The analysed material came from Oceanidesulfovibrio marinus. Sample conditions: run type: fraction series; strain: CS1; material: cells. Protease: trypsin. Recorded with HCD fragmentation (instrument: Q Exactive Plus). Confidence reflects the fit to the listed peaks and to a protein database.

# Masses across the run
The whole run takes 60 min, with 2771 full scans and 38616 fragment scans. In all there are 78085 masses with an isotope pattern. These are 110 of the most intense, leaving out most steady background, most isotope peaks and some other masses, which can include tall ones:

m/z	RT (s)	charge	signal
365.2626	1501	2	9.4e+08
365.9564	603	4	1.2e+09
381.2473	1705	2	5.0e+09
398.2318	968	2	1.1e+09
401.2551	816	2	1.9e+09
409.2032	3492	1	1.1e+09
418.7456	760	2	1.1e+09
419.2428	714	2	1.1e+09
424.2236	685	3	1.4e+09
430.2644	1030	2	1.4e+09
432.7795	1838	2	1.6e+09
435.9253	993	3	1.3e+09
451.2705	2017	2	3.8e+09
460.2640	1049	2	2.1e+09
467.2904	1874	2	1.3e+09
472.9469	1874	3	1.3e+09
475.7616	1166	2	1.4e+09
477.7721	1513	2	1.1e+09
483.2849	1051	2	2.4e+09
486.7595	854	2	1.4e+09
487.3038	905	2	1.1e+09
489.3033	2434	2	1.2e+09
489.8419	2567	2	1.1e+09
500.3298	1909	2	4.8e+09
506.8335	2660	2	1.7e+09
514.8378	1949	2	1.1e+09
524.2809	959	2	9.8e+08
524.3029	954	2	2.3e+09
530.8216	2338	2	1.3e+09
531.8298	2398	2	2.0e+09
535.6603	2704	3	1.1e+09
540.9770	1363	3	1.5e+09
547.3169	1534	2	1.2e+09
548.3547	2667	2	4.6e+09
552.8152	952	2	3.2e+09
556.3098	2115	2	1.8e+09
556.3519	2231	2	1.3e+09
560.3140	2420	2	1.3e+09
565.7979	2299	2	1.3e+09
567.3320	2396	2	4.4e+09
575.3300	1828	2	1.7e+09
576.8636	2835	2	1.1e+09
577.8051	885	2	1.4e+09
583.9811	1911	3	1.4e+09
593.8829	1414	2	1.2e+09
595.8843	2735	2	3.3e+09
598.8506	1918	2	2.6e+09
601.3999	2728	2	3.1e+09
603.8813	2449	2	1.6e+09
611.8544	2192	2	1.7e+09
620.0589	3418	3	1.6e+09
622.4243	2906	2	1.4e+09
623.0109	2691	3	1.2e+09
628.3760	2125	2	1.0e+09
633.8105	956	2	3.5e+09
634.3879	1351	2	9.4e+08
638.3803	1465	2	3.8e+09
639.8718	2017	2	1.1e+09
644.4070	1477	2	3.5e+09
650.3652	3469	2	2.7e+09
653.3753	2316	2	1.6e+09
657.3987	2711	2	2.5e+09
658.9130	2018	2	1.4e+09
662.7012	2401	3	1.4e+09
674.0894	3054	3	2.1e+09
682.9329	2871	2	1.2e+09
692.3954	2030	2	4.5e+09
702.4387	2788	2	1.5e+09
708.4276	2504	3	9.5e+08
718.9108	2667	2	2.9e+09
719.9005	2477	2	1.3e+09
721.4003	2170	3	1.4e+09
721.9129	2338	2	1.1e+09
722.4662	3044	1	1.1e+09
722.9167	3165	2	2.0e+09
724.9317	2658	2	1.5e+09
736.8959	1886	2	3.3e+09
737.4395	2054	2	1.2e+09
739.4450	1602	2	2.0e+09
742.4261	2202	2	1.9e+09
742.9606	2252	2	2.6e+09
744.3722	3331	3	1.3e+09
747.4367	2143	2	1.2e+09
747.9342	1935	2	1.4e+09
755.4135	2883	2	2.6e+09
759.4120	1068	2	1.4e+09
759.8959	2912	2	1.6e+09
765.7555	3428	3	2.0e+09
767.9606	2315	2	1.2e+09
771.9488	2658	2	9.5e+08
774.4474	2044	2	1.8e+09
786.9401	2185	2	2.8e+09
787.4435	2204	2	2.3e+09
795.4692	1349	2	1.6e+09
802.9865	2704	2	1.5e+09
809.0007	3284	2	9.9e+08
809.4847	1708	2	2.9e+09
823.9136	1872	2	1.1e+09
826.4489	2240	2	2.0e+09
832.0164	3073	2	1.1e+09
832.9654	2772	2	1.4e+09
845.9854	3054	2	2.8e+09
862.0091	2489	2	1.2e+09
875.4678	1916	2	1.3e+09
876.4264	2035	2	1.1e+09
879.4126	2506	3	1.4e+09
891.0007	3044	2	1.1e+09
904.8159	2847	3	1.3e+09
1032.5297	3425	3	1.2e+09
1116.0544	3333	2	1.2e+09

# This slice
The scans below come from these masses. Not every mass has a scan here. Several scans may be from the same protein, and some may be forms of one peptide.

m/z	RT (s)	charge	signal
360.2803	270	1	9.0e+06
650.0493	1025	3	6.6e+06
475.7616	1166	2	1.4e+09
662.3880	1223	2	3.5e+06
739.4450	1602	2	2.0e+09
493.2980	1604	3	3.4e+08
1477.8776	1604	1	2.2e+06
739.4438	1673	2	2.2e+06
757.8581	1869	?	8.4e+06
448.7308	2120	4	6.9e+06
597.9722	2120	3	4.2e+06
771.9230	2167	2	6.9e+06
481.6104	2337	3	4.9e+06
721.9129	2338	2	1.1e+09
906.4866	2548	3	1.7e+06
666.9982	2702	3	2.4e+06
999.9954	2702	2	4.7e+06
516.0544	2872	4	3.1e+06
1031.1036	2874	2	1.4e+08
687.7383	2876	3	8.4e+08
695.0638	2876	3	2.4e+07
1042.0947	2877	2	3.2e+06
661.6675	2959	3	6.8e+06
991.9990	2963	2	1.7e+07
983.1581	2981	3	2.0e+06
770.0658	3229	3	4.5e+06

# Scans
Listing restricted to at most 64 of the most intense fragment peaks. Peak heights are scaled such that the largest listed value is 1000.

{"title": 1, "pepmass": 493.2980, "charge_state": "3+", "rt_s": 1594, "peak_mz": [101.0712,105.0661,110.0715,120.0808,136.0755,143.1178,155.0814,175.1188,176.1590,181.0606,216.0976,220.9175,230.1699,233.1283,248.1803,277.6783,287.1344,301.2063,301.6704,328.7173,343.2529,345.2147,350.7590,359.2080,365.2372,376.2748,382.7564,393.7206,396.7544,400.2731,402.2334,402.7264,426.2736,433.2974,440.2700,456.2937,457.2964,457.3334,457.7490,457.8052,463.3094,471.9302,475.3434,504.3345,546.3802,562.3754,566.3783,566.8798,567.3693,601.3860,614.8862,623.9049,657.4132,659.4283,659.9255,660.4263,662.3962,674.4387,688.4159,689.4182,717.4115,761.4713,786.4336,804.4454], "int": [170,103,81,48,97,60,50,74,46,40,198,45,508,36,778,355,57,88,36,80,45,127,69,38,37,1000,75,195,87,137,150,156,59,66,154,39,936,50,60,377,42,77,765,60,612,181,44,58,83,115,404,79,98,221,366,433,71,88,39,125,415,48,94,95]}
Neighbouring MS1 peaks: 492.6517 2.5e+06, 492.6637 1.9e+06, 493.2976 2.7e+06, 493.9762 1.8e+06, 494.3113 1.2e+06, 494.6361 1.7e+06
Explained peaks: 376.2748 is y1 +K[TMT6plex], 475.3434 is y2 +V, 546.3802 is y3 +A, 674.4387 is y4 +Q, 761.4713 is y5 +S, 301.2063 is b1 +[TMT6plex]-A, 400.2731 is b2 +V, 457.2964 is b3 +G, 717.4115 is b5 +PY, 804.4454 is b6 +S, 457.3334 is y2-H2O, 657.4132 is y4-NH3, 786.4336 is b6-H2O, 689.4182 is a5, 287.1344 is internal SQA, 101.0712 is imm(Q), 136.0755 is imm(Y), 230.1699 is intact tag
Putative peptide: [TMT6plex]-AVGPYSQAVK[TMT6plex], probability 99%

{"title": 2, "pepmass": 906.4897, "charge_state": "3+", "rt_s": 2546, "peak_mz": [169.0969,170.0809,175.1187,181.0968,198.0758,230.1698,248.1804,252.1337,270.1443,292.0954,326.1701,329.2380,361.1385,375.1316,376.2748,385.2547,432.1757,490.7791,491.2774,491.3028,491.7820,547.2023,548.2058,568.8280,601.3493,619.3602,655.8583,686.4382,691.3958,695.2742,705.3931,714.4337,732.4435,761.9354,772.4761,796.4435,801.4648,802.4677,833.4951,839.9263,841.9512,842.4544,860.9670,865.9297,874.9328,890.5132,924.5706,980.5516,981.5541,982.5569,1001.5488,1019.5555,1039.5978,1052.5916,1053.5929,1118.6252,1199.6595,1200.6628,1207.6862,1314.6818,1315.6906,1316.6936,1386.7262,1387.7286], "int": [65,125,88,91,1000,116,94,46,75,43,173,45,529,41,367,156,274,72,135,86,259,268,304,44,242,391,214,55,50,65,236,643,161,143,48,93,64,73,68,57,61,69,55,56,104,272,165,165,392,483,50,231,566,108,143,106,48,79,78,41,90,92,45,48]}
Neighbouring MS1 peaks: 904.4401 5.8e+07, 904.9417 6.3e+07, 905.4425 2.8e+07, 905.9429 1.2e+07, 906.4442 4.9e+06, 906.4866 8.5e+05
Explained peaks: 376.2748 is y1 +K[TMT6plex], 491.3028 is y2 +D, 619.3602 is y3 +Q, 732.4435 is y4 +I, 833.4951 is y5 +T, 890.5132 is y6 +G, 1019.5555 is y7 +E, 1118.6252 is y8 +V, 839.9263 is y14++, 329.2380 is b1 +[TMT6plex]-V, 601.3493 is b4 +SGQ, 714.4337 is b5 +L, 924.5706 is b7 +PI, 1039.5978 is b8 +D, 1207.6862 is b10 +PA, 1001.5488 is y7-H2O, 686.4382 is a5, 252.1337 is internal PAT-H2O, 270.1443 is internal PAT, 292.0954 is internal GSM[Oxidation], 326.1701 is internal PID, 230.1698 is intact tag
Putative peptide: [TMT6plex]-VSGQLPIDPATGSM[Oxidation]VEGTIQDK[TMT6plex], probability 99%

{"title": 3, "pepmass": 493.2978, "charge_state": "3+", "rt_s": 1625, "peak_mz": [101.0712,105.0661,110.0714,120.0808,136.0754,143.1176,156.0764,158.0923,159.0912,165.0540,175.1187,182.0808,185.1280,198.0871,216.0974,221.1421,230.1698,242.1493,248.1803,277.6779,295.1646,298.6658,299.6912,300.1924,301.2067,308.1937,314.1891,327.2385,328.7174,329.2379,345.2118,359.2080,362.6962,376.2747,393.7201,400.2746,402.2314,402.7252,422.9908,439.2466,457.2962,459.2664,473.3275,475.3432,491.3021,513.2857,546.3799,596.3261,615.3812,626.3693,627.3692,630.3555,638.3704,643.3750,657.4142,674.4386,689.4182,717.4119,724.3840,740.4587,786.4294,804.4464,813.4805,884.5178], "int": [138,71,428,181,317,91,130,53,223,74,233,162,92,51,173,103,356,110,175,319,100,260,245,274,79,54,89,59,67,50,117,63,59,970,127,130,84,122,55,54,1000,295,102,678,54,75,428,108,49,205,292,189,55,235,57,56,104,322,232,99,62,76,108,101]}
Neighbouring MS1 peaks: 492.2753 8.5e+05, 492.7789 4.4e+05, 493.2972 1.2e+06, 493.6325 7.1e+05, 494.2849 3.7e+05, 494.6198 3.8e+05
Same precursor as scan 1. Shared peaks include scan 1's b2, b3, b5, b6, y1, y2, y3 and y4.
Explained peaks: 376.2747 is y1 +K[TMT6plex], 475.3432 is y2 +V, 546.3799 is y3 +A, 674.4386 is y4 +Q, 301.2067 is b1 +[TMT6plex]-A, 400.2746 is b2 +V, 457.2962 is b3 +G, 717.4119 is b5 +PY, 804.4464 is b6 +S, 657.4142 is y4-NH3, 786.4294 is b6-H2O, 689.4182 is a5, 101.0712 is imm(Q), 136.0754 is imm(Y), 230.1698 is intact tag
Putative peptide: [TMT6plex]-AVGPYSQAVK[TMT6plex], probability 99%
Probable co-eluting peptide: [TMT6plex]-VQWIGAHGGAVR [z=3] - 175.1187 is y1, 459.2664 is y5, 596.3261 is y6, 643.3750 is b3, 724.3840 is y8, 813.4805 is b5, 884.5178 is b6

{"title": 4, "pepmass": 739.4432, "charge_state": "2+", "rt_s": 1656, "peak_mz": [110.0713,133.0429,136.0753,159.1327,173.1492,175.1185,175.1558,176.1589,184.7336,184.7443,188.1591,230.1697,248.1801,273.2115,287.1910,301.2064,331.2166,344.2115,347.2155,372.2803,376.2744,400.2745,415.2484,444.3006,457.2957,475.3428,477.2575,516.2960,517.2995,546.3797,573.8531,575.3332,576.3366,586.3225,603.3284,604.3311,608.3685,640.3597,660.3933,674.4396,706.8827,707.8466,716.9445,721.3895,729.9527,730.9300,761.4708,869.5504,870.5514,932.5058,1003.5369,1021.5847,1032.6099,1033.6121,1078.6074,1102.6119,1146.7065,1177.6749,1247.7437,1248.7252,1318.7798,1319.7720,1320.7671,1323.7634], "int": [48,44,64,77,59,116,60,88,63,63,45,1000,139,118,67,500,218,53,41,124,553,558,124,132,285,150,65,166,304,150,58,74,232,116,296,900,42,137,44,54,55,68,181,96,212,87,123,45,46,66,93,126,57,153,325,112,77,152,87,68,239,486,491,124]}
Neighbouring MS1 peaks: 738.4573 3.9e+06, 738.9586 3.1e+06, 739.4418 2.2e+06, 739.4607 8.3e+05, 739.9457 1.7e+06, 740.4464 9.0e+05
The same neutral mass as scan 3, in a different charge state. Shared peaks include that scan's b1, b2, b3, y1, y2, y3 and y4.
Explained peaks: 376.2744 is y1 +K[TMT6plex], 475.3428 is y2 +V, 546.3797 is y3 +A, 674.4396 is y4 +Q, 761.4708 is y5 +S, 1021.5847 is y7 +PY, 1078.6074 is y8 +G, 1177.6749 is y9 +V, 301.2064 is b1 +[TMT6plex]-A, 400.2745 is b2 +V, 457.2957 is b3 +G, 932.5058 is b7, 1003.5369 is b8 +A, 1102.6119 is b9 +V, 273.2115 is a1, 372.2803 is a2, 730.9300 is precursor-NH3++, 136.0753 is imm(Y), 230.1697 is intact tag
Putative peptide: [TMT6plex]-AVGPYSQAVK[TMT6plex], probability 99%

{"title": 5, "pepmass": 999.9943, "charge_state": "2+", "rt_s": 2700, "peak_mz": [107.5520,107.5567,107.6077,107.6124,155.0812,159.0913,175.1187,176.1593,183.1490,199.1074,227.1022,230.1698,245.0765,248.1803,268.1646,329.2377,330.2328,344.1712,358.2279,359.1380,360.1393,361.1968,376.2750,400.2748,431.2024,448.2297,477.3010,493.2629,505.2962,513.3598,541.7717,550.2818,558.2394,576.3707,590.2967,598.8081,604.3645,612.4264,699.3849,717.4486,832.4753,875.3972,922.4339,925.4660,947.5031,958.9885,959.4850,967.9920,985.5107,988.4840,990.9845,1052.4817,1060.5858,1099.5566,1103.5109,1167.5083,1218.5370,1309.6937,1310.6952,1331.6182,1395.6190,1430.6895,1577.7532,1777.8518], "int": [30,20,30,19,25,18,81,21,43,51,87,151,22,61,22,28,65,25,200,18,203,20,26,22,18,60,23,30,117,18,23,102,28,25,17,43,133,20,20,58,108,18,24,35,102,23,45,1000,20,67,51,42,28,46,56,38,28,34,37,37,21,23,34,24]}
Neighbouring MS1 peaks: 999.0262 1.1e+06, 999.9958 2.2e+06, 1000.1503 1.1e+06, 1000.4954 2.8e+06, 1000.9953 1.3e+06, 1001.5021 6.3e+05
Explained peaks: 175.1187 is y1 +R, 361.1968 is y2 +W, 448.2297 is y3 +S, 1052.4817 is y8, 1167.5083 is y9 +D, 1395.6190 is y11 +ID, 358.2279 is b1 +[TMT6plex]-Q, 505.2962 is b2 +F, 604.3645 is b3 +V, 717.4486 is b4 +I, 832.4753 is b5 +D, 947.5031 is b6 +D, 1060.5858 is b7 +L, 344.1712 is y2-NH3, 431.2024 is y3-NH3, 875.3972 is y7-CH4SO, 988.4840 is y8-CH4SO, 1103.5109 is y9-CH4SO, 1218.5370 is y10-CH4SO, 1331.6182 is y11-CH4SO, 1430.6895 is y12-CH4SO, 1577.7532 is y13-CH4SO, 330.2328 is a1, 477.3010 is a2, 576.3707 is a3, 967.9920 is precursor-CH4SO++, 990.9845 is precursor-H2O++, 159.0913 is imm(W), 230.1698 is intact tag
Putative peptide: [TMT6plex]-QFVIDDLSM[Oxidation]QESWR, probability 99%

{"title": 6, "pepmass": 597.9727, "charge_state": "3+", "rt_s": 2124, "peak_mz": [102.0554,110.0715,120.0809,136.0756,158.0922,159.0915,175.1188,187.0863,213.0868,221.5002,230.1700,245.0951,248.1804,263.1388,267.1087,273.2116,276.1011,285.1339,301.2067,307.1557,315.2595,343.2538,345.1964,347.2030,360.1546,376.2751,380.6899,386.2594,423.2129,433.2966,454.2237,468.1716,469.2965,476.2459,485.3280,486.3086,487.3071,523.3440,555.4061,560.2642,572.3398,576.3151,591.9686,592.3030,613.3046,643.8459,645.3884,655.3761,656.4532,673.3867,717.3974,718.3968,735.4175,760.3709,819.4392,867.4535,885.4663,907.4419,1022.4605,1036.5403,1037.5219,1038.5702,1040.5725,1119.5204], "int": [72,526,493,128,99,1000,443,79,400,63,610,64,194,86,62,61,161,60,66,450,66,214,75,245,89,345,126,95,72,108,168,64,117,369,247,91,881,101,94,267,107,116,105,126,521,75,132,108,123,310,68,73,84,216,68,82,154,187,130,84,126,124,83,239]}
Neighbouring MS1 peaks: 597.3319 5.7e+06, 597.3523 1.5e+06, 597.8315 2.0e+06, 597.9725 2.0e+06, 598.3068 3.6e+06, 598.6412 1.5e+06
Explained peaks: 175.1188 is y1 +R, 347.2030 is y3 +AT, 476.2459 is y4 +E, 613.3046 is y5 +H, 307.1557 is y5++, 760.3709 is y6 +F, 380.6899 is y6++, 907.4419 is y7 +F, 454.2237 is y7++, 1022.4605 is y8 +D, 1119.5204 is y9 +P, 560.2642 is y9++, 487.3071 is b2 +EK[TMT6plex], 673.3867 is b3 +W, 885.4663 is b5 +PD, 158.0922 is y1-NH3, 469.2965 is b2-H2O, 655.3761 is b3-H2O, 867.4535 is b5-H2O, 102.0554 is a1, 645.3884 is a3, 591.9686 is precursor-H2O+++, 213.0868 is internal PD, 267.1087 is internal HE, 285.1339 is internal FH, 360.1546 is internal PDF, 110.0715 is imm(H), 120.0809 is imm(F), 159.0915 is imm(W), 230.1700 is intact tag, 592.3030 is precursor-H2O+++ 13C
Putative peptide: EK[TMT6plex]WPDFFHEATR, probability 99%

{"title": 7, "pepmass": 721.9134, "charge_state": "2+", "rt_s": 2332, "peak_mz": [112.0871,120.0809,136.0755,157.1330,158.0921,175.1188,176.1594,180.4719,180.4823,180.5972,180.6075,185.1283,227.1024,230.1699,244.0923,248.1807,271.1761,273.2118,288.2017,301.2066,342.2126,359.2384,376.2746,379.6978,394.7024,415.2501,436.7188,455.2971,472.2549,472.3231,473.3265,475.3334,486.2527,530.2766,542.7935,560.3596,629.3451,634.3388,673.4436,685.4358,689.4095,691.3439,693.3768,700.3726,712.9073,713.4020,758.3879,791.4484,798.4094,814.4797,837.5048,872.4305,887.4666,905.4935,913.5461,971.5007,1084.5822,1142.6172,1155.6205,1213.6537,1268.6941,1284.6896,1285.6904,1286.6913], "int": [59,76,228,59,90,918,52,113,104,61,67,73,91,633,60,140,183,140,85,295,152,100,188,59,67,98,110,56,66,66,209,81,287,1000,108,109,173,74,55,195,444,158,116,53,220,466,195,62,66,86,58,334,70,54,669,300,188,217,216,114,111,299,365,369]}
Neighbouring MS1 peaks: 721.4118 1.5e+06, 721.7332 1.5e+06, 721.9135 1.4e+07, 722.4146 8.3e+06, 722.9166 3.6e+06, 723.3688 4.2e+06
Explained peaks: 175.1188 is y1 +R, 288.2017 is y2 +L, 359.2384 is y3 +A, 472.3231 is y4 +L, 685.4358 is y6 +NV, 814.4797 is y7 +E, 913.5461 is y8 +V, 1142.6172 is y10 +ND, 301.2066 is b1 +[TMT6plex]-A, 415.2501 is b2 +N, 530.2766 is b3 +D, 629.3451 is b4 +V, 758.3879 is b5 +E, 872.4305 is b6 +N, 971.5007 is b7 +V, 1084.5822 is b8 +L, 1155.6205 is b9 +A, 1268.6941 is b10 +L, 158.0921 is y1-NH3, 271.1761 is y2-NH3, 342.2126 is y3-NH3, 455.2971 is y4-NH3, 273.2118 is a1, 712.9073 is precursor-H2O++, 713.4020 is precursor-NH3++, 157.1330 is internal LA-CO, 185.1283 is internal LA, 244.0923 is internal EN, 112.0871 is imm(R-NH3), 230.1699 is intact tag
Putative peptide: [TMT6plex]-ANDVENVLALR, probability 99%

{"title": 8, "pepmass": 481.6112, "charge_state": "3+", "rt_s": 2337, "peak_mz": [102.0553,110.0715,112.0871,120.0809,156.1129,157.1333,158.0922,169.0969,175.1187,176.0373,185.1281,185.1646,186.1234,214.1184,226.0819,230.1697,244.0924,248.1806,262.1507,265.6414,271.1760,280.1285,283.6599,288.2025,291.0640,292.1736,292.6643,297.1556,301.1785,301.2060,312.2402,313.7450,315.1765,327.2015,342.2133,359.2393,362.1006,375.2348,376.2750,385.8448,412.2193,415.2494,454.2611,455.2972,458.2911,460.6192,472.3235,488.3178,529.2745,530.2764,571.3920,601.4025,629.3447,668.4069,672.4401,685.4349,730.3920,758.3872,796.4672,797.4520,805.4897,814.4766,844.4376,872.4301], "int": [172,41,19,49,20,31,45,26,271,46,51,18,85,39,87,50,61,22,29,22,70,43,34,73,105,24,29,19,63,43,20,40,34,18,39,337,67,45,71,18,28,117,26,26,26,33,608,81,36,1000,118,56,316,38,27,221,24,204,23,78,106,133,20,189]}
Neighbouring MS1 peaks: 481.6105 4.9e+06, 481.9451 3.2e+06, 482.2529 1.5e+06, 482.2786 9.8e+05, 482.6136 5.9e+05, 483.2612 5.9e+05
Same neutral mass as scan 7, at another charge and at about the same time. Shared peaks include that scan's b5, b6, y1, y2, y3, y4, y6 and y7.
Explained peaks: 175.1187 is y1 +R, 288.2025 is y2 +L, 359.2393 is y3 +A, 472.3235 is y4 +L, 571.3920 is y5 +V, 685.4349 is y6 +N, 814.4766 is y7 +E, 301.2060 is b1 +[TMT6plex]-A, 415.2494 is b2 +N, 530.2764 is b3 +D, 629.3447 is b4 +V, 758.3872 is b5 +E, 872.4301 is b6 +N, 158.0922 is y1-NH3, 271.1760 is y2-NH3, 342.2133 is y3-NH3, 455.2972 is y4-NH3, 668.4069 is y6-NH3, 796.4672 is y7-H2O, 797.4520 is y7-NH3, 730.3920 is a5, 844.4376 is a6, 157.1333 is internal LA-CO, 185.1281 is internal LA, 186.1234 is internal NV-CO, 214.1184 is internal NV, 226.0819 is internal EN-H2O, 244.0924 is internal EN, 327.2015 is internal NVL, 102.0553 is imm(E), 112.0871 is imm(R-NH3), 230.1697 is intact tag
Putative peptide: [TMT6plex]-ANDVENVLALR, probability 99%

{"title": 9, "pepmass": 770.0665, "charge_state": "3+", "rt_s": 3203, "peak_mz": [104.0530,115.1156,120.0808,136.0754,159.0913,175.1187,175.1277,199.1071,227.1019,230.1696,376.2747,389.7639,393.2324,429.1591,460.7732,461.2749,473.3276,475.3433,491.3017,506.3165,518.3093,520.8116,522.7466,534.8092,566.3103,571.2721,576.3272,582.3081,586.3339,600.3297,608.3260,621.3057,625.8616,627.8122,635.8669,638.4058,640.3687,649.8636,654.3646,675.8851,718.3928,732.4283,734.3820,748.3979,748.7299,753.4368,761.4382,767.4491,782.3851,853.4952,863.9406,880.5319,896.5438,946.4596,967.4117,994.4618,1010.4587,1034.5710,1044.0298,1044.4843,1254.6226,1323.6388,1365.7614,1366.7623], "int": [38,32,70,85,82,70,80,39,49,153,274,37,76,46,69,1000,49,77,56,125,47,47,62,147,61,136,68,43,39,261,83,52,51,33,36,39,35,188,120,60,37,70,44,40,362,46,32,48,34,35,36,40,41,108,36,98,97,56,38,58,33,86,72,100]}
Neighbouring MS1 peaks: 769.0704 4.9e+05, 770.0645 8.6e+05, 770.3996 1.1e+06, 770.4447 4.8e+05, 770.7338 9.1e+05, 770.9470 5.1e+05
Explained peaks: none made
Putative peptide: unknown

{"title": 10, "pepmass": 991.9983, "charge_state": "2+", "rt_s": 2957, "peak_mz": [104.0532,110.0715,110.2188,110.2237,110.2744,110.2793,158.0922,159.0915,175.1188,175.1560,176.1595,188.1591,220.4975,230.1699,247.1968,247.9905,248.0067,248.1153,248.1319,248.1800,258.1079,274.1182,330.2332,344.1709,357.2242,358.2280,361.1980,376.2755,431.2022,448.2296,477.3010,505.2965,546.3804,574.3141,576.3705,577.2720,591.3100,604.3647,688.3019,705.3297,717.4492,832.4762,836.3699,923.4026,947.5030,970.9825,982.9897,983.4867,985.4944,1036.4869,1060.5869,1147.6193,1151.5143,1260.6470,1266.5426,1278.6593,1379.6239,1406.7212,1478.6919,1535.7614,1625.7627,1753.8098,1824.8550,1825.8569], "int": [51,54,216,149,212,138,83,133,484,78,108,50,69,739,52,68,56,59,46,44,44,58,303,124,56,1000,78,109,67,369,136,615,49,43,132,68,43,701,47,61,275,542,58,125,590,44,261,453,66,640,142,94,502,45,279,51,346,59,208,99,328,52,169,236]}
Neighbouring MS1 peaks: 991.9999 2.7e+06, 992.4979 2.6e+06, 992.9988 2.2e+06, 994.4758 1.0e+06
Compared with scan 5, the neutral mass is about 15.99 Da lighter. Shared peaks include scan 5's b3, b4, b5, b6, b7, y1, y2 and y3. Shifted by that mass: scan 5's y8 to 1036.4869, y9 to 1151.5143, y11 to 1379.6239.
Explained peaks: 175.1188 is y1 +R, 361.1980 is y2 +W, 448.2296 is y3 +S, 577.2720 is y4 +E, 705.3297 is y5 +Q, 836.3699 is y6 +M, 923.4026 is y7 +S, 1036.4869 is y8 +L, 1151.5143 is y9 +D, 1266.5426 is y10 +D, 1379.6239 is y11 +I, 1478.6919 is y12 +V, 1625.7627 is y13 +F, 358.2280 is b1 +[TMT6plex]-Q, 505.2965 is b2 +F, 604.3647 is b3 +V, 717.4492 is b4 +I, 832.4762 is b5 +D, 947.5030 is b6 +D, 1060.5869 is b7 +L, 1147.6193 is b8 +S, 1278.6593 is b9 +M, 1406.7212 is b10 +Q, 1535.7614 is b11 +E, 158.0922 is y1-NH3, 344.1709 is y2-NH3, 431.2022 is y3-NH3, 688.3019 is y5-NH3, 1260.6470 is b9-H2O, 330.2332 is a1, 477.3010 is a2, 576.3705 is a3, 982.9897 is precursor-H2O++, 983.4867 is precursor-NH3++, 258.1079 is internal QE, 274.1182 is internal SW, 104.0532 is imm(M), 159.0915 is imm(W), 230.1699 is intact tag
Putative peptide: [TMT6plex]-QFVIDDLSMQESWR, probability 99%

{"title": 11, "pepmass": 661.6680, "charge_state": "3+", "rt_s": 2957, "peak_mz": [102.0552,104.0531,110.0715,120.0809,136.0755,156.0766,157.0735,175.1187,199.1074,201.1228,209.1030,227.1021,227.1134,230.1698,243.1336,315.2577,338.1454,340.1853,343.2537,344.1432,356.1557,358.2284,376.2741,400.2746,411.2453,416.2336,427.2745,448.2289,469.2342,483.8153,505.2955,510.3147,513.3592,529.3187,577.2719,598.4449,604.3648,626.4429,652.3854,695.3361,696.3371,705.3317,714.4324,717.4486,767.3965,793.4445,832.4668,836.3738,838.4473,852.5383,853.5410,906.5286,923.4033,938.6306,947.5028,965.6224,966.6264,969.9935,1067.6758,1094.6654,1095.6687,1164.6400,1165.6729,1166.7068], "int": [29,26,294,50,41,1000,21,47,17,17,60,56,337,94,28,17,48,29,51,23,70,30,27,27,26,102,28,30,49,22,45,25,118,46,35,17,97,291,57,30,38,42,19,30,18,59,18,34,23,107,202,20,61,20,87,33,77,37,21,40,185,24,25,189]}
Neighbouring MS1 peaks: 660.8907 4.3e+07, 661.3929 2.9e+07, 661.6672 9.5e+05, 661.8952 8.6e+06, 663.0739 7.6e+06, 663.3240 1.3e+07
The same neutral mass as scan 10, at another charge and at about the same time. Recurring here: that scan's b4, b6, y1, y3, y4, y5, y6 and y7.
Explained peaks: 175.1187 is y1 +R, 448.2289 is y3 +SW, 577.2719 is y4 +E, 705.3317 is y5 +Q, 836.3738 is y6 +M, 923.4033 is y7 +S, 358.2284 is b1 +[TMT6plex]-Q, 505.2955 is b2 +F, 604.3648 is b3 +V, 717.4486 is b4 +I, 947.5028 is b6 +DD, 102.0552 is imm(E), 104.0531 is imm(M), 120.0809 is imm(F), 230.1698 is intact tag
Putative peptide: [TMT6plex]-QFVIDDLSMQESWR, probability 90%

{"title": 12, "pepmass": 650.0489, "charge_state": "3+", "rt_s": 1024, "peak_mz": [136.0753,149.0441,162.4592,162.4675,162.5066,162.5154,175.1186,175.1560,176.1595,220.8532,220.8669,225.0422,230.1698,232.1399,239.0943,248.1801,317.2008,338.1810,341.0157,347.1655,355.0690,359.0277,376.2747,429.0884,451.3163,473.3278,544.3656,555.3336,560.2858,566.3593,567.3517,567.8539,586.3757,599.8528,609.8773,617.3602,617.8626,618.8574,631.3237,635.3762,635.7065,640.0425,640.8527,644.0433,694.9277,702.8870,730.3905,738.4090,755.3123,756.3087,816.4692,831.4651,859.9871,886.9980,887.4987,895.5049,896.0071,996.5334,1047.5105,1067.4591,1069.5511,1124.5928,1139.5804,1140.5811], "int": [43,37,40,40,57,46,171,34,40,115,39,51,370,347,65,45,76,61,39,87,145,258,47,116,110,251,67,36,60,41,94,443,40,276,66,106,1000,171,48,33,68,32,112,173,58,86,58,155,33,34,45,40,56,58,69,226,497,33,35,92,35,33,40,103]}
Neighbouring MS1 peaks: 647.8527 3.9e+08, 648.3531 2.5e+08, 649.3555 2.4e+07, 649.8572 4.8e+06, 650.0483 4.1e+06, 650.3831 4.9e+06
Explained peaks: 376.2747 is y1 +K[TMT6plex], 473.3278 is y2 +P, 544.3656 is y3 +A, 451.3163 is y4++ +K[TMT6plex], 566.3593 is y6++ +TE, 609.8773 is y7++ +S, 694.9277 is y9++ +AV, 816.4692 is y11++ +NE, 317.2008 is b1 +[TMT6plex]-S, 560.2858 is b3 +NE, 631.3237 is b4 +A, 730.3905 is b5 +V, 1047.5105 is b8 +STE, 702.8870 is b9++ +K[TMT6plex], 738.4090 is b10++ +A, 644.0433 is precursor-H2O+++, 230.1698 is intact tag
Putative peptide: [TMT6plex]-SNEAVSTEK[TMT6plex]APK[TMT6plex], probability 99%

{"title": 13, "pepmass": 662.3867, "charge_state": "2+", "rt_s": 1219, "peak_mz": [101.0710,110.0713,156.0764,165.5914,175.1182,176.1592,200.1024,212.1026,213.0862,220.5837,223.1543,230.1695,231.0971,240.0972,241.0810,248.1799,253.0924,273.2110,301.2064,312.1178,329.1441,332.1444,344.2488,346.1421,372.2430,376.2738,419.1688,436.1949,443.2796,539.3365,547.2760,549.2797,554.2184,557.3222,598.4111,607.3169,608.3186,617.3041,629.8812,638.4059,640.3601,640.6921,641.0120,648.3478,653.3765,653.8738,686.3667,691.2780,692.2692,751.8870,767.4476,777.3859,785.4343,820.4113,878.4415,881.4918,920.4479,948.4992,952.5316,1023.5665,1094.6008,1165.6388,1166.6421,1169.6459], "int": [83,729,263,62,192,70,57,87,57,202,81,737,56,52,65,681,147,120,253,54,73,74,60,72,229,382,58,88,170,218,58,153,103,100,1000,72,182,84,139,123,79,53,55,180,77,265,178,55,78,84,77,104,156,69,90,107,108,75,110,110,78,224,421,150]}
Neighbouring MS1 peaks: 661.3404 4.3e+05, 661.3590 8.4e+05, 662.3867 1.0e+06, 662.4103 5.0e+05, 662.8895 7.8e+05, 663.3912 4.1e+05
Explained peaks: 376.2738 is y1 +K[TMT6plex], 539.3365 is y2 +Y, 638.4059 is y3 +V, 767.4476 is y4 +E, 881.4918 is y5 +N, 952.5316 is y6 +A, 1023.5665 is y7 +A, 301.2064 is b1 +[TMT6plex]-A, 372.2430 is b2 +A, 443.2796 is b3 +A, 557.3222 is b4 +N, 686.3667 is b5 +E, 785.4343 is b6 +V, 948.4992 is b7 +Y, 273.2110 is a1, 344.2488 is a2, 653.3765 is precursor-H2O++, 653.8738 is precursor-NH3++, 230.1695 is intact tag
Putative peptide: [TMT6plex]-AAANEVYK[TMT6plex], probability 99%

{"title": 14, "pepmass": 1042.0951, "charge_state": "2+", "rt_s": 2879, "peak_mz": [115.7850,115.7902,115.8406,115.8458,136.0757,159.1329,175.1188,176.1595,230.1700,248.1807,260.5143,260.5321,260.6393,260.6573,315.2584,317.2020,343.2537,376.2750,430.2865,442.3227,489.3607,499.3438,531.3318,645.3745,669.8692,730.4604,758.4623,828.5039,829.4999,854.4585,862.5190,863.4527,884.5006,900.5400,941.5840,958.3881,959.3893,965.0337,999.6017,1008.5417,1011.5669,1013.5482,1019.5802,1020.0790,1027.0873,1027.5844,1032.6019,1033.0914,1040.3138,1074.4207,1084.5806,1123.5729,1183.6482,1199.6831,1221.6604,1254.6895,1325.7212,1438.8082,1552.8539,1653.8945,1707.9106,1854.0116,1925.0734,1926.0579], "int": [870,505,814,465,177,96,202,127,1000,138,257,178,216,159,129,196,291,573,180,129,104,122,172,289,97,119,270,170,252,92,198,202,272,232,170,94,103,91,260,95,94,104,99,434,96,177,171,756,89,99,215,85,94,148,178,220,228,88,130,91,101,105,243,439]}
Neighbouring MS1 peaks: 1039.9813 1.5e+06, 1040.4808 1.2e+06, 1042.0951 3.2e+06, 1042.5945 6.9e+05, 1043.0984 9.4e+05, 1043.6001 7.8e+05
Explained peaks: 376.2750 is y1 +K[TMT6plex], 489.3607 is y2 +L, 862.5190 is y7, 1013.5482 is y8 +E[Cation:Na], 1084.5806 is y9 +A, 1183.6482 is y10 +V, 1254.6895 is y11 +A, 1325.7212 is y12 +A, 1438.8082 is y13 +L, 1552.8539 is y14 +N, 1653.8945 is y15 +T, 317.2020 is b1 +[TMT6plex]-S, 430.2865 is b2 +L, 531.3318 is b3 +T, 645.3745 is b4 +N, 758.4623 is b5 +L, 829.4999 is b6 +A, 900.5400 is b7 +A, 999.6017 is b8 +V, 1221.6604 is b10 +AE[Cation:Na], 1707.9106 is b16, 730.4604 is a5, 1033.0914 is precursor-H2O++, 230.1700 is intact tag
Putative peptide: [TMT6plex]-SLTNLAAVAEAGGTSLK[TMT6plex] with a sodium ion in place of a proton (+21.982 Da); the site is not settled, probability 90%

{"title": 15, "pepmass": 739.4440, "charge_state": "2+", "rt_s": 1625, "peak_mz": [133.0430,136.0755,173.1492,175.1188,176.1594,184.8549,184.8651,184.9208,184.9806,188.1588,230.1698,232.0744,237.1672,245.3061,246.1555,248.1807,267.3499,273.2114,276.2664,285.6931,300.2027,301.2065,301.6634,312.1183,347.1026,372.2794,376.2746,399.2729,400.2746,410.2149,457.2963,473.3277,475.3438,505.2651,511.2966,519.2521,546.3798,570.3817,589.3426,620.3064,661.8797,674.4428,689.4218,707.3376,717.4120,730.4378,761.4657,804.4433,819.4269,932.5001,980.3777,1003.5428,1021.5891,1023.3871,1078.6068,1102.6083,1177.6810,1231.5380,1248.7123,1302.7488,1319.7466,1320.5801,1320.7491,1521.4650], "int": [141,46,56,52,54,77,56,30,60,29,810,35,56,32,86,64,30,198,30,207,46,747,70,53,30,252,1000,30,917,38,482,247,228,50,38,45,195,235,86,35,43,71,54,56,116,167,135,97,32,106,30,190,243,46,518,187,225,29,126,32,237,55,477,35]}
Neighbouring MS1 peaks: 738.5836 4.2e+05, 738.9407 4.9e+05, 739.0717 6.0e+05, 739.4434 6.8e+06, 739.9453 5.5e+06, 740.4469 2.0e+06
Same neutral mass as scan 1, in a different charge state. Shared peaks include scan 1's b3, b5, b6, y1, y2, y3, y4 and y5.
Explained peaks: 376.2746 is y1 +K[TMT6plex], 475.3438 is y2 +V, 546.3798 is y3 +A, 674.4428 is y4 +Q, 761.4657 is y5 +S, 1021.5891 is y7 +PY, 511.2966 is y7++, 1078.6068 is y8 +G, 1177.6810 is y9 +V, 589.3426 is y9++, 301.2065 is b1 +[TMT6plex]-A, 400.2746 is b2 +V, 457.2963 is b3 +G, 717.4120 is b5 +PY, 804.4433 is b6 +S, 932.5001 is b7 +Q, 1003.5428 is b8 +A, 1102.6083 is b9 +V, 273.2114 is a1, 372.2794 is a2, 689.4218 is a5, 730.4378 is precursor-H2O++, 136.0755 is imm(Y), 230.1698 is intact tag
Putative peptide: [TMT6plex]-AVGPYSQAVK[TMT6plex], probability 99%

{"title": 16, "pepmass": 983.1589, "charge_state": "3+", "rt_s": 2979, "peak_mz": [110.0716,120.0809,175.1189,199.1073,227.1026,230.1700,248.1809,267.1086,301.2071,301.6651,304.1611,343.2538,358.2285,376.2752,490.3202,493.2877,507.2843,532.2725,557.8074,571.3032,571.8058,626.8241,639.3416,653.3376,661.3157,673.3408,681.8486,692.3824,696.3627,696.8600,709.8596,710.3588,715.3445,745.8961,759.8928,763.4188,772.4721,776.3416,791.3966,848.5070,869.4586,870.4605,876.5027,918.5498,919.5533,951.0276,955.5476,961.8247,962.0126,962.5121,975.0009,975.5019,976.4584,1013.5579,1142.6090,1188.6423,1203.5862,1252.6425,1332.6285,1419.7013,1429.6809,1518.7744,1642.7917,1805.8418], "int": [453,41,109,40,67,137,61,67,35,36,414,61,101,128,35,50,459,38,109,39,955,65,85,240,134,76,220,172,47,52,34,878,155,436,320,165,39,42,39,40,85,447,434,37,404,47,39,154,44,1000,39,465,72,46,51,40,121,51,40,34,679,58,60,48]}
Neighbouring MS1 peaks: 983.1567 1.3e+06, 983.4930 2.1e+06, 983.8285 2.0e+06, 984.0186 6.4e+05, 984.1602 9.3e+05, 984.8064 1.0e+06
Explained peaks: 175.1189 is y1 +R, 304.1611 is y2 +E, 532.2725 is y4 +LD, 661.3157 is y5 +E, 776.3416 is y6 +D, 976.4584 is y8 +SL, 1203.5862 is y11 +GGL, 1332.6285 is y12 +E, 1429.6809 is y13 +P, 715.3445 is y13++, 1642.7917 is y16 +GGV, 1805.8418 is y17 +Y, 301.2071 is b1 +[TMT6plex]-A, 692.3824 is b4 +YLD, 763.4188 is b5 +A, 876.5027 is b6 +L, 1013.5579 is b7 +H, 507.2843 is b7++, 1142.6090 is b8 +E, 571.8058 is b8++, 653.3376 is b9++ +Y, 681.8486 is b10++ +G, 1419.7013 is b11 +G, 710.3588 is b11++, 1518.7744 is b12 +V, 759.8928 is b12++, 848.5070 is a6, 199.1073 is internal PE-CO, 227.1026 is internal PE, 267.1086 is internal HE, 110.0716 is imm(H), 230.1700 is intact tag
Putative peptide: [TMT6plex]-AYLDALHEYGGVPEGGLSLDELDER, probability 99%

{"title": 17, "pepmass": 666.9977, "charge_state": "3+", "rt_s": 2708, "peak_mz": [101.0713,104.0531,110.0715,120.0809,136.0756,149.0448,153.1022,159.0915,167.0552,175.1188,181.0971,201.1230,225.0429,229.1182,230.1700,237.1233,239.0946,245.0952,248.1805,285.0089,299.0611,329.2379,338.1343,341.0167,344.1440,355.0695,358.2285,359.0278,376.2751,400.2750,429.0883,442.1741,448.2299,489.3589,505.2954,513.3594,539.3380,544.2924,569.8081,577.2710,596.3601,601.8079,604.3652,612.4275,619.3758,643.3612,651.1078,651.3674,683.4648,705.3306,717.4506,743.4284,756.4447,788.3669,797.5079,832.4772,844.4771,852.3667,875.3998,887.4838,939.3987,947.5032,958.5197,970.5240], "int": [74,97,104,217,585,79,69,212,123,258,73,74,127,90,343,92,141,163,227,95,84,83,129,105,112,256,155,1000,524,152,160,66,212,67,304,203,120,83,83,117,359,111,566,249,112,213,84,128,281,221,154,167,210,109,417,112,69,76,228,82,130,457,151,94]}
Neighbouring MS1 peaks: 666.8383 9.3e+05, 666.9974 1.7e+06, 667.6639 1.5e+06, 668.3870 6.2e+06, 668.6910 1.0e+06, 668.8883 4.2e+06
Same neutral mass as scan 5, at another charge and at about the same time. The peaks in common include scan 5's b1, b2, b3, b4, b5, b6, y1 and y3.
Explained peaks: 175.1188 is y1 +R, 448.2299 is y3 +SW, 577.2710 is y4 +E, 705.3306 is y5 +Q, 852.3667 is y6 +M[Oxidation], 939.3987 is y7 +S, 358.2285 is b1 +[TMT6plex]-Q, 505.2954 is b2 +F, 604.3652 is b3 +V, 717.4506 is b4 +I, 832.4772 is b5 +D, 947.5032 is b6 +D, 788.3669 is y6-CH4SO, 875.3998 is y7-CH4SO, 344.1440 is internal IDD, 101.0713 is imm(Q), 104.0531 is imm(M), 120.0809 is imm(F), 159.0915 is imm(W), 230.1700 is intact tag
Putative peptide: [TMT6plex]-QFVIDDLSM[Oxidation]QESWR, probability 99%

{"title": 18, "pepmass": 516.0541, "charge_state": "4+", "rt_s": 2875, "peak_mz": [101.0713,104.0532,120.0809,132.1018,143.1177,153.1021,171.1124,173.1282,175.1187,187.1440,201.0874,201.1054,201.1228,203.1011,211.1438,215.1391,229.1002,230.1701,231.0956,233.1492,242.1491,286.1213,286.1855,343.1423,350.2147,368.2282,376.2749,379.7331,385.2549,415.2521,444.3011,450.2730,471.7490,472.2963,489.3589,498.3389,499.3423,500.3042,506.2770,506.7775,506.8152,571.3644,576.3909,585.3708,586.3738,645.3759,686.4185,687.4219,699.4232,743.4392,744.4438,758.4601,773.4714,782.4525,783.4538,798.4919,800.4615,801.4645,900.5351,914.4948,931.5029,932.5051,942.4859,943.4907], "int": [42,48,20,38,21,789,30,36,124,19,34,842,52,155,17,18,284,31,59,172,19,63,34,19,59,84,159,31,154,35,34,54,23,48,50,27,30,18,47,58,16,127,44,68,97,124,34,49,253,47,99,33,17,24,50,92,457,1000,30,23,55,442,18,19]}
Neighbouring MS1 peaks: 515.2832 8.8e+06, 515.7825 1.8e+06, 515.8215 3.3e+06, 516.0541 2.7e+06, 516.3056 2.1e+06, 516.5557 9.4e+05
Compared with scan 14, this peptide measures about 21.99 Da lighter. The peaks in common include that scan's b4, b5, b7, y1 and y2.
Explained peaks: 376.2749 is y1 +K[TMT6plex], 489.3589 is y2 +L, 576.3909 is y3 +S, 645.3759 is b4, 758.4601 is b5 +L, 900.5351 is b7 +AA, 773.4714 is y6-H2O, 230.1701 is intact tag
Putative peptide: [TMT6plex]-SLTNLAAVAEAGGTSLK[TMT6plex], probability 90%

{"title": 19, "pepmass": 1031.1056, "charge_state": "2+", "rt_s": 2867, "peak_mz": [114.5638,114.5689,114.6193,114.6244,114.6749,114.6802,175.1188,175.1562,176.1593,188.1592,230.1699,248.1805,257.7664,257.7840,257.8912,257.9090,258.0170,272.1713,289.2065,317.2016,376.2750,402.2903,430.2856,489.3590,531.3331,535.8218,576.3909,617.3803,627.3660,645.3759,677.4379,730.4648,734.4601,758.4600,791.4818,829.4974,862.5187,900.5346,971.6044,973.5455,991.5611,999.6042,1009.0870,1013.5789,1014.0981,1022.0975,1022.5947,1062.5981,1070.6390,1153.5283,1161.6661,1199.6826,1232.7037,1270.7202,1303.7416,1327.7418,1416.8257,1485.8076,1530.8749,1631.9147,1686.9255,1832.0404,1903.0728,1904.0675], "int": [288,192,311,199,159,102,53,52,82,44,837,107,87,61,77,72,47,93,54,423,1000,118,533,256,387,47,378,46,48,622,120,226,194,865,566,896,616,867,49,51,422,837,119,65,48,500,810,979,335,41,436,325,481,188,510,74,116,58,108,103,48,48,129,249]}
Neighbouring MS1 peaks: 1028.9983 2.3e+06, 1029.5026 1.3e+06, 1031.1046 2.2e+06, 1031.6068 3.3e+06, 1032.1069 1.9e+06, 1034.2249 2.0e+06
Same neutral mass as scan 18, in a different charge state and at about the same time. The peaks in common include scan 18's b4, b5, b7, y1, y2 and y3.
Explained peaks: 376.2750 is y1 +K[TMT6plex], 489.3590 is y2 +L, 576.3909 is y3 +S, 677.4379 is y4 +T, 734.4601 is y5 +G, 791.4818 is y6 +G, 862.5187 is y7 +A, 991.5611 is y8 +E, 1062.5981 is y9 +A, 1161.6661 is y10 +V, 1232.7037 is y11 +A, 1303.7416 is y12 +A, 1416.8257 is y13 +L, 1530.8749 is y14 +N, 1631.9147 is y15 +T, 317.2016 is b1 +[TMT6plex]-S, 430.2856 is b2 +L, 531.3331 is b3 +T, 645.3759 is b4 +N, 758.4600 is b5 +L, 829.4974 is b6 +A, 900.5346 is b7 +A, 999.6042 is b8 +V, 1070.6390 is b9 +A, 1199.6826 is b10 +E, 1270.7202 is b11 +A, 1327.7418 is b12 +G, 1485.8076 is b14 +GT, 973.5455 is y8-H2O, 627.3660 is b4-H2O, 289.2065 is a1, 402.2903 is a2, 617.3803 is a4, 730.4648 is a5, 971.6044 is a8, 1022.0975 is precursor-H2O++, 1022.5947 is precursor-NH3++, 230.1699 is intact tag
Putative peptide: [TMT6plex]-SLTNLAAVAEAGGTSLK[TMT6plex], probability 99%

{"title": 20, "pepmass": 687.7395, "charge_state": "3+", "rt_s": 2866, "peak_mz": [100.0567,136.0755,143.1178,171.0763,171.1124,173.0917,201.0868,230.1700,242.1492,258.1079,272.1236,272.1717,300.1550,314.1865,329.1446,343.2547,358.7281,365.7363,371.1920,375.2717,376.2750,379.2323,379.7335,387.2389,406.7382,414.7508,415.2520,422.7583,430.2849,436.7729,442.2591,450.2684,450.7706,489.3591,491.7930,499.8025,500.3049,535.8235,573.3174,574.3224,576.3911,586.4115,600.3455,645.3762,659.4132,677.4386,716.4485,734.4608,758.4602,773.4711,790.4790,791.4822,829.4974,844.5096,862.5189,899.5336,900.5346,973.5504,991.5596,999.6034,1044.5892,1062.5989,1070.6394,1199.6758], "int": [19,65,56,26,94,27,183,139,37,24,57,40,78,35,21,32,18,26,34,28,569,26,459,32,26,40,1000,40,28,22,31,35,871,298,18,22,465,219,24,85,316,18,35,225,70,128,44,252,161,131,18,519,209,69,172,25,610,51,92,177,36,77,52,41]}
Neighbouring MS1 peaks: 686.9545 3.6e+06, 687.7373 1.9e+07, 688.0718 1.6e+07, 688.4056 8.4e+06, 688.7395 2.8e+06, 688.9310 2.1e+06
Same neutral mass as scan 19, at another charge and at about the same time. The peaks in common include scan 19's y2, y3, y4, y5, y6, y7, y8 and y9.
Explained peaks: 376.2750 is y1 +K[TMT6plex], 489.3591 is y2 +L, 576.3911 is y3 +S, 677.4386 is y4 +T, 734.4608 is y5 +G, 791.4822 is y6 +G, 862.5189 is y7 +A, 991.5596 is y8 +E, 1062.5989 is y9 +A, 430.2849 is b2 +[TMT6plex]-SL, 645.3762 is b4 +TN, 758.4602 is b5 +L, 829.4974 is b6 +A, 900.5346 is b7 +A, 999.6034 is b8 +V, 1070.6394 is b9 +A, 1199.6758 is b10 +E, 716.4485 is y5-H2O, 358.7281 is y5-H2O++, 773.4711 is y6-H2O, 387.2389 is y6-H2O++, 844.5096 is y7-H2O, 422.7583 is y7-H2O++, 973.5504 is y8-H2O, 1044.5892 is y9-H2O, 143.1178 is internal AV-CO, 171.1124 is internal AV, 173.0917 is internal AE-CO, 201.0868 is internal AE, 242.1492 is internal AAV, 258.1079 is internal EAG, 272.1236 is internal AEA, 300.1550 is internal VAE, 329.1446 is internal AEAG, 371.1920 is internal AVAE, 230.1700 is intact tag
Putative peptide: [TMT6plex]-SLTNLAAVAEAGGTSLK[TMT6plex], probability 98%

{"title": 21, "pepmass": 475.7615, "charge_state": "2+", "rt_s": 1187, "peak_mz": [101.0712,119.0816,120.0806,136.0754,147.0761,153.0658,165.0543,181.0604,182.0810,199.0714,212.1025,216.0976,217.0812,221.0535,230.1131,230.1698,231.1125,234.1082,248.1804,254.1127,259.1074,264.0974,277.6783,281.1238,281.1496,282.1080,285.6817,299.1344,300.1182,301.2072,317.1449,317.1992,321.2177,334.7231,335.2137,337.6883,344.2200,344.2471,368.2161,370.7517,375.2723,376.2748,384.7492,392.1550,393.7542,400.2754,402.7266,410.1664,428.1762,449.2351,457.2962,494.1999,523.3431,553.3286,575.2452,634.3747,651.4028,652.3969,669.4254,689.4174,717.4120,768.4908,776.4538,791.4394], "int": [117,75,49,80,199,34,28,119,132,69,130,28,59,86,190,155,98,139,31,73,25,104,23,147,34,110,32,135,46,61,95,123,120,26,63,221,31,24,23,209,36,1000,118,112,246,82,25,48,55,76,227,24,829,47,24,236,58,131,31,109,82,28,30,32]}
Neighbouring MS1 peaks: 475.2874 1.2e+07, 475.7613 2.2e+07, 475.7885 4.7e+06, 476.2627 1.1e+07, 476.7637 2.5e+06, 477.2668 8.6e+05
Explained peaks: 147.0761 is y1 +Q, 234.1082 is y2 +S, 301.2072 is b1 +[TMT6plex]-A, 400.2754 is b2 +V, 457.2962 is b3 +G, 717.4120 is b5 +PY, 216.0976 is y2-H2O, 217.0812 is y2-NH3, 689.4174 is a5, 101.0712 is imm(Q), 136.0754 is imm(Y), 230.1698 is intact tag
Putative peptide: [TMT6plex]-AVGPYSQ, probability 45%

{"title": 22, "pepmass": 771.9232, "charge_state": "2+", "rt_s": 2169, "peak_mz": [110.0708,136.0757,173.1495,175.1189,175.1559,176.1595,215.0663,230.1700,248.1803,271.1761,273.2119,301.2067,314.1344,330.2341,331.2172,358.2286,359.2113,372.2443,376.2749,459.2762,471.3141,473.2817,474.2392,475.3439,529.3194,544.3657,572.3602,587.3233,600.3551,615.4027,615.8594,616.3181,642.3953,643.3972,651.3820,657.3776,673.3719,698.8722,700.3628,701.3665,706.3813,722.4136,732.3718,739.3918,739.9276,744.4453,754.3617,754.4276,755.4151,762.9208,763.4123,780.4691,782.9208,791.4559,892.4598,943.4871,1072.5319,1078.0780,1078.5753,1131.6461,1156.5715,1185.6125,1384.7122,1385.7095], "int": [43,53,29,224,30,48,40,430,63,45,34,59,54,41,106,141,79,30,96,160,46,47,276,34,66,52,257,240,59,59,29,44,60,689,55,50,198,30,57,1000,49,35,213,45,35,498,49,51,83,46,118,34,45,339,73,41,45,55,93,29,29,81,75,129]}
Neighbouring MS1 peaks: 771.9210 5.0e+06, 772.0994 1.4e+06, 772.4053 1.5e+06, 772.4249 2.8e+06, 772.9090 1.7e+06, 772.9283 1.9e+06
Explained peaks: 175.1189 is y1 +R, 651.3820 is y5, 943.4871 is y7 +YE, 1072.5319 is y8 +E, 1185.6125 is y9 +I, 358.2286 is b1 +[TMT6plex]-Q, 471.3141 is b2 +I, 600.3551 is b3 +E, 763.4123 is b4 +Y, 892.4598 is b5 +E, 1156.5715 is b7 +YT, 271.1761 is y2-NH3, 330.2341 is a1, 572.3602 is a3, 762.9208 is precursor-H2O++, 136.0757 is imm(Y), 230.1700 is intact tag
Putative peptide: [TMT6plex]-QIEYEYTVLR, probability 99%

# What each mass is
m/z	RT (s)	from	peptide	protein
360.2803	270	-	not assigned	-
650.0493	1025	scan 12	[TMT6plex]-SNEAVSTEK[TMT6plex]APK[TMT6plex]	RidA family protein (A0ABX6NDS1)
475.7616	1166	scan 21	[TMT6plex]-AVGPYSQ (only a guess)	RidA family protein (A0ABX6NDS1), if the peptide is right
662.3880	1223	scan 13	[TMT6plex]-AAANEVYK[TMT6plex]	RidA family protein (A0ABX6NDS1)
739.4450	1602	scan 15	[TMT6plex]-AVGPYSQAVK[TMT6plex]	RidA family protein (A0ABX6NDS1)
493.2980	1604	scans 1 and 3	[TMT6plex]-AVGPYSQAVK[TMT6plex]	RidA family protein (A0ABX6NDS1)
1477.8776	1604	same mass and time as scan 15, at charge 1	[TMT6plex]-AVGPYSQAVK[TMT6plex]	RidA family protein (A0ABX6NDS1)
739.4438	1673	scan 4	[TMT6plex]-AVGPYSQAVK[TMT6plex]	RidA family protein (A0ABX6NDS1)
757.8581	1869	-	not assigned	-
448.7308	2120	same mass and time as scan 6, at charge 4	EK[TMT6plex]WPDFFHEATR	metF
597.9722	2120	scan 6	EK[TMT6plex]WPDFFHEATR	metF
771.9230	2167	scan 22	[TMT6plex]-QIEYEYTVLR	Aminoglycoside phosphotransferase family protein (A0ABX6NIM5)
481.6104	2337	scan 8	[TMT6plex]-ANDVENVLALR	metF
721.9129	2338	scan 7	[TMT6plex]-ANDVENVLALR	metF
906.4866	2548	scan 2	[TMT6plex]-VSGQLPIDPATGSM[Oxidation]VEGTIQDK[TMT6plex]	RidA family protein (A0ABX6NDS1)
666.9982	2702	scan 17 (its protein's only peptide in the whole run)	[TMT6plex]-QFVIDDLSM[Oxidation]QESWR	Cytokinin riboside 5'-monophosphate phosphoribohydrolase (A0A6P1ZHA0) (rests on one peptide)
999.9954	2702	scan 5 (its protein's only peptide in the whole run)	[TMT6plex]-QFVIDDLSM[Oxidation]QESWR	Cytokinin riboside 5'-monophosphate phosphoribohydrolase (A0A6P1ZHA0) (rests on one peptide)
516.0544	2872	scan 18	[TMT6plex]-SLTNLAAVAEAGGTSLK[TMT6plex]	RidA family protein (A0ABX6NDS1)
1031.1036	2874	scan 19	[TMT6plex]-SLTNLAAVAEAGGTSLK[TMT6plex]	RidA family protein (A0ABX6NDS1)
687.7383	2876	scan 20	[TMT6plex]-SLTNLAAVAEAGGTSLK[TMT6plex]	RidA family protein (A0ABX6NDS1)
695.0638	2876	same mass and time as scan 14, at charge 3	[TMT6plex]-SLTNLAAVAEAGGTSLK[TMT6plex] plus a sodium ion in place of a proton (+21.982 Da), site not determined	RidA family protein (A0ABX6NDS1)
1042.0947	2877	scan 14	[TMT6plex]-SLTNLAAVAEAGGTSLK[TMT6plex] with a sodium ion in place of a proton (+21.982 Da); the site is not settled	RidA family protein (A0ABX6NDS1)
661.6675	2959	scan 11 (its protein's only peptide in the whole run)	[TMT6plex]-QFVIDDLSMQESWR	Cytokinin riboside 5'-monophosphate phosphoribohydrolase (A0A6P1ZHA0) (rests on one peptide)
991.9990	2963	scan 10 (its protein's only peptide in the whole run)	[TMT6plex]-QFVIDDLSMQESWR	Cytokinin riboside 5'-monophosphate phosphoribohydrolase (A0A6P1ZHA0) (rests on one peptide)
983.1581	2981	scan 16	[TMT6plex]-AYLDALHEYGGVPEGGLSLDELDER	Aminoglycoside phosphotransferase family protein (A0ABX6NIM5)
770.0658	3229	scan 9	not assigned	-

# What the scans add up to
- Scans 1, 2, 3, 4, 12, 13, 14, 15, 18, 19 and 20: 5 peptides of RidA family protein (E8L03_07315, A0ABX6NDS1). These scans cover residues 2-23, 30-51, 55-71 and 87-94 of its 128 residues. Scan 21 may belong here too.
- Scans 6, 7 and 8: 2 peptides of Methylenetetrahydrofolate reductase (metF, A0A6P1ZMM6). These scans cover residues 25-36 and 97-107 of its 309 residues.
- Scans 16 and 22: 2 peptides of Aminoglycoside phosphotransferase family protein (E8L03_16440, A0ABX6NIM5). These scans cover residues 63-72 and 279-303 of its 356 residues.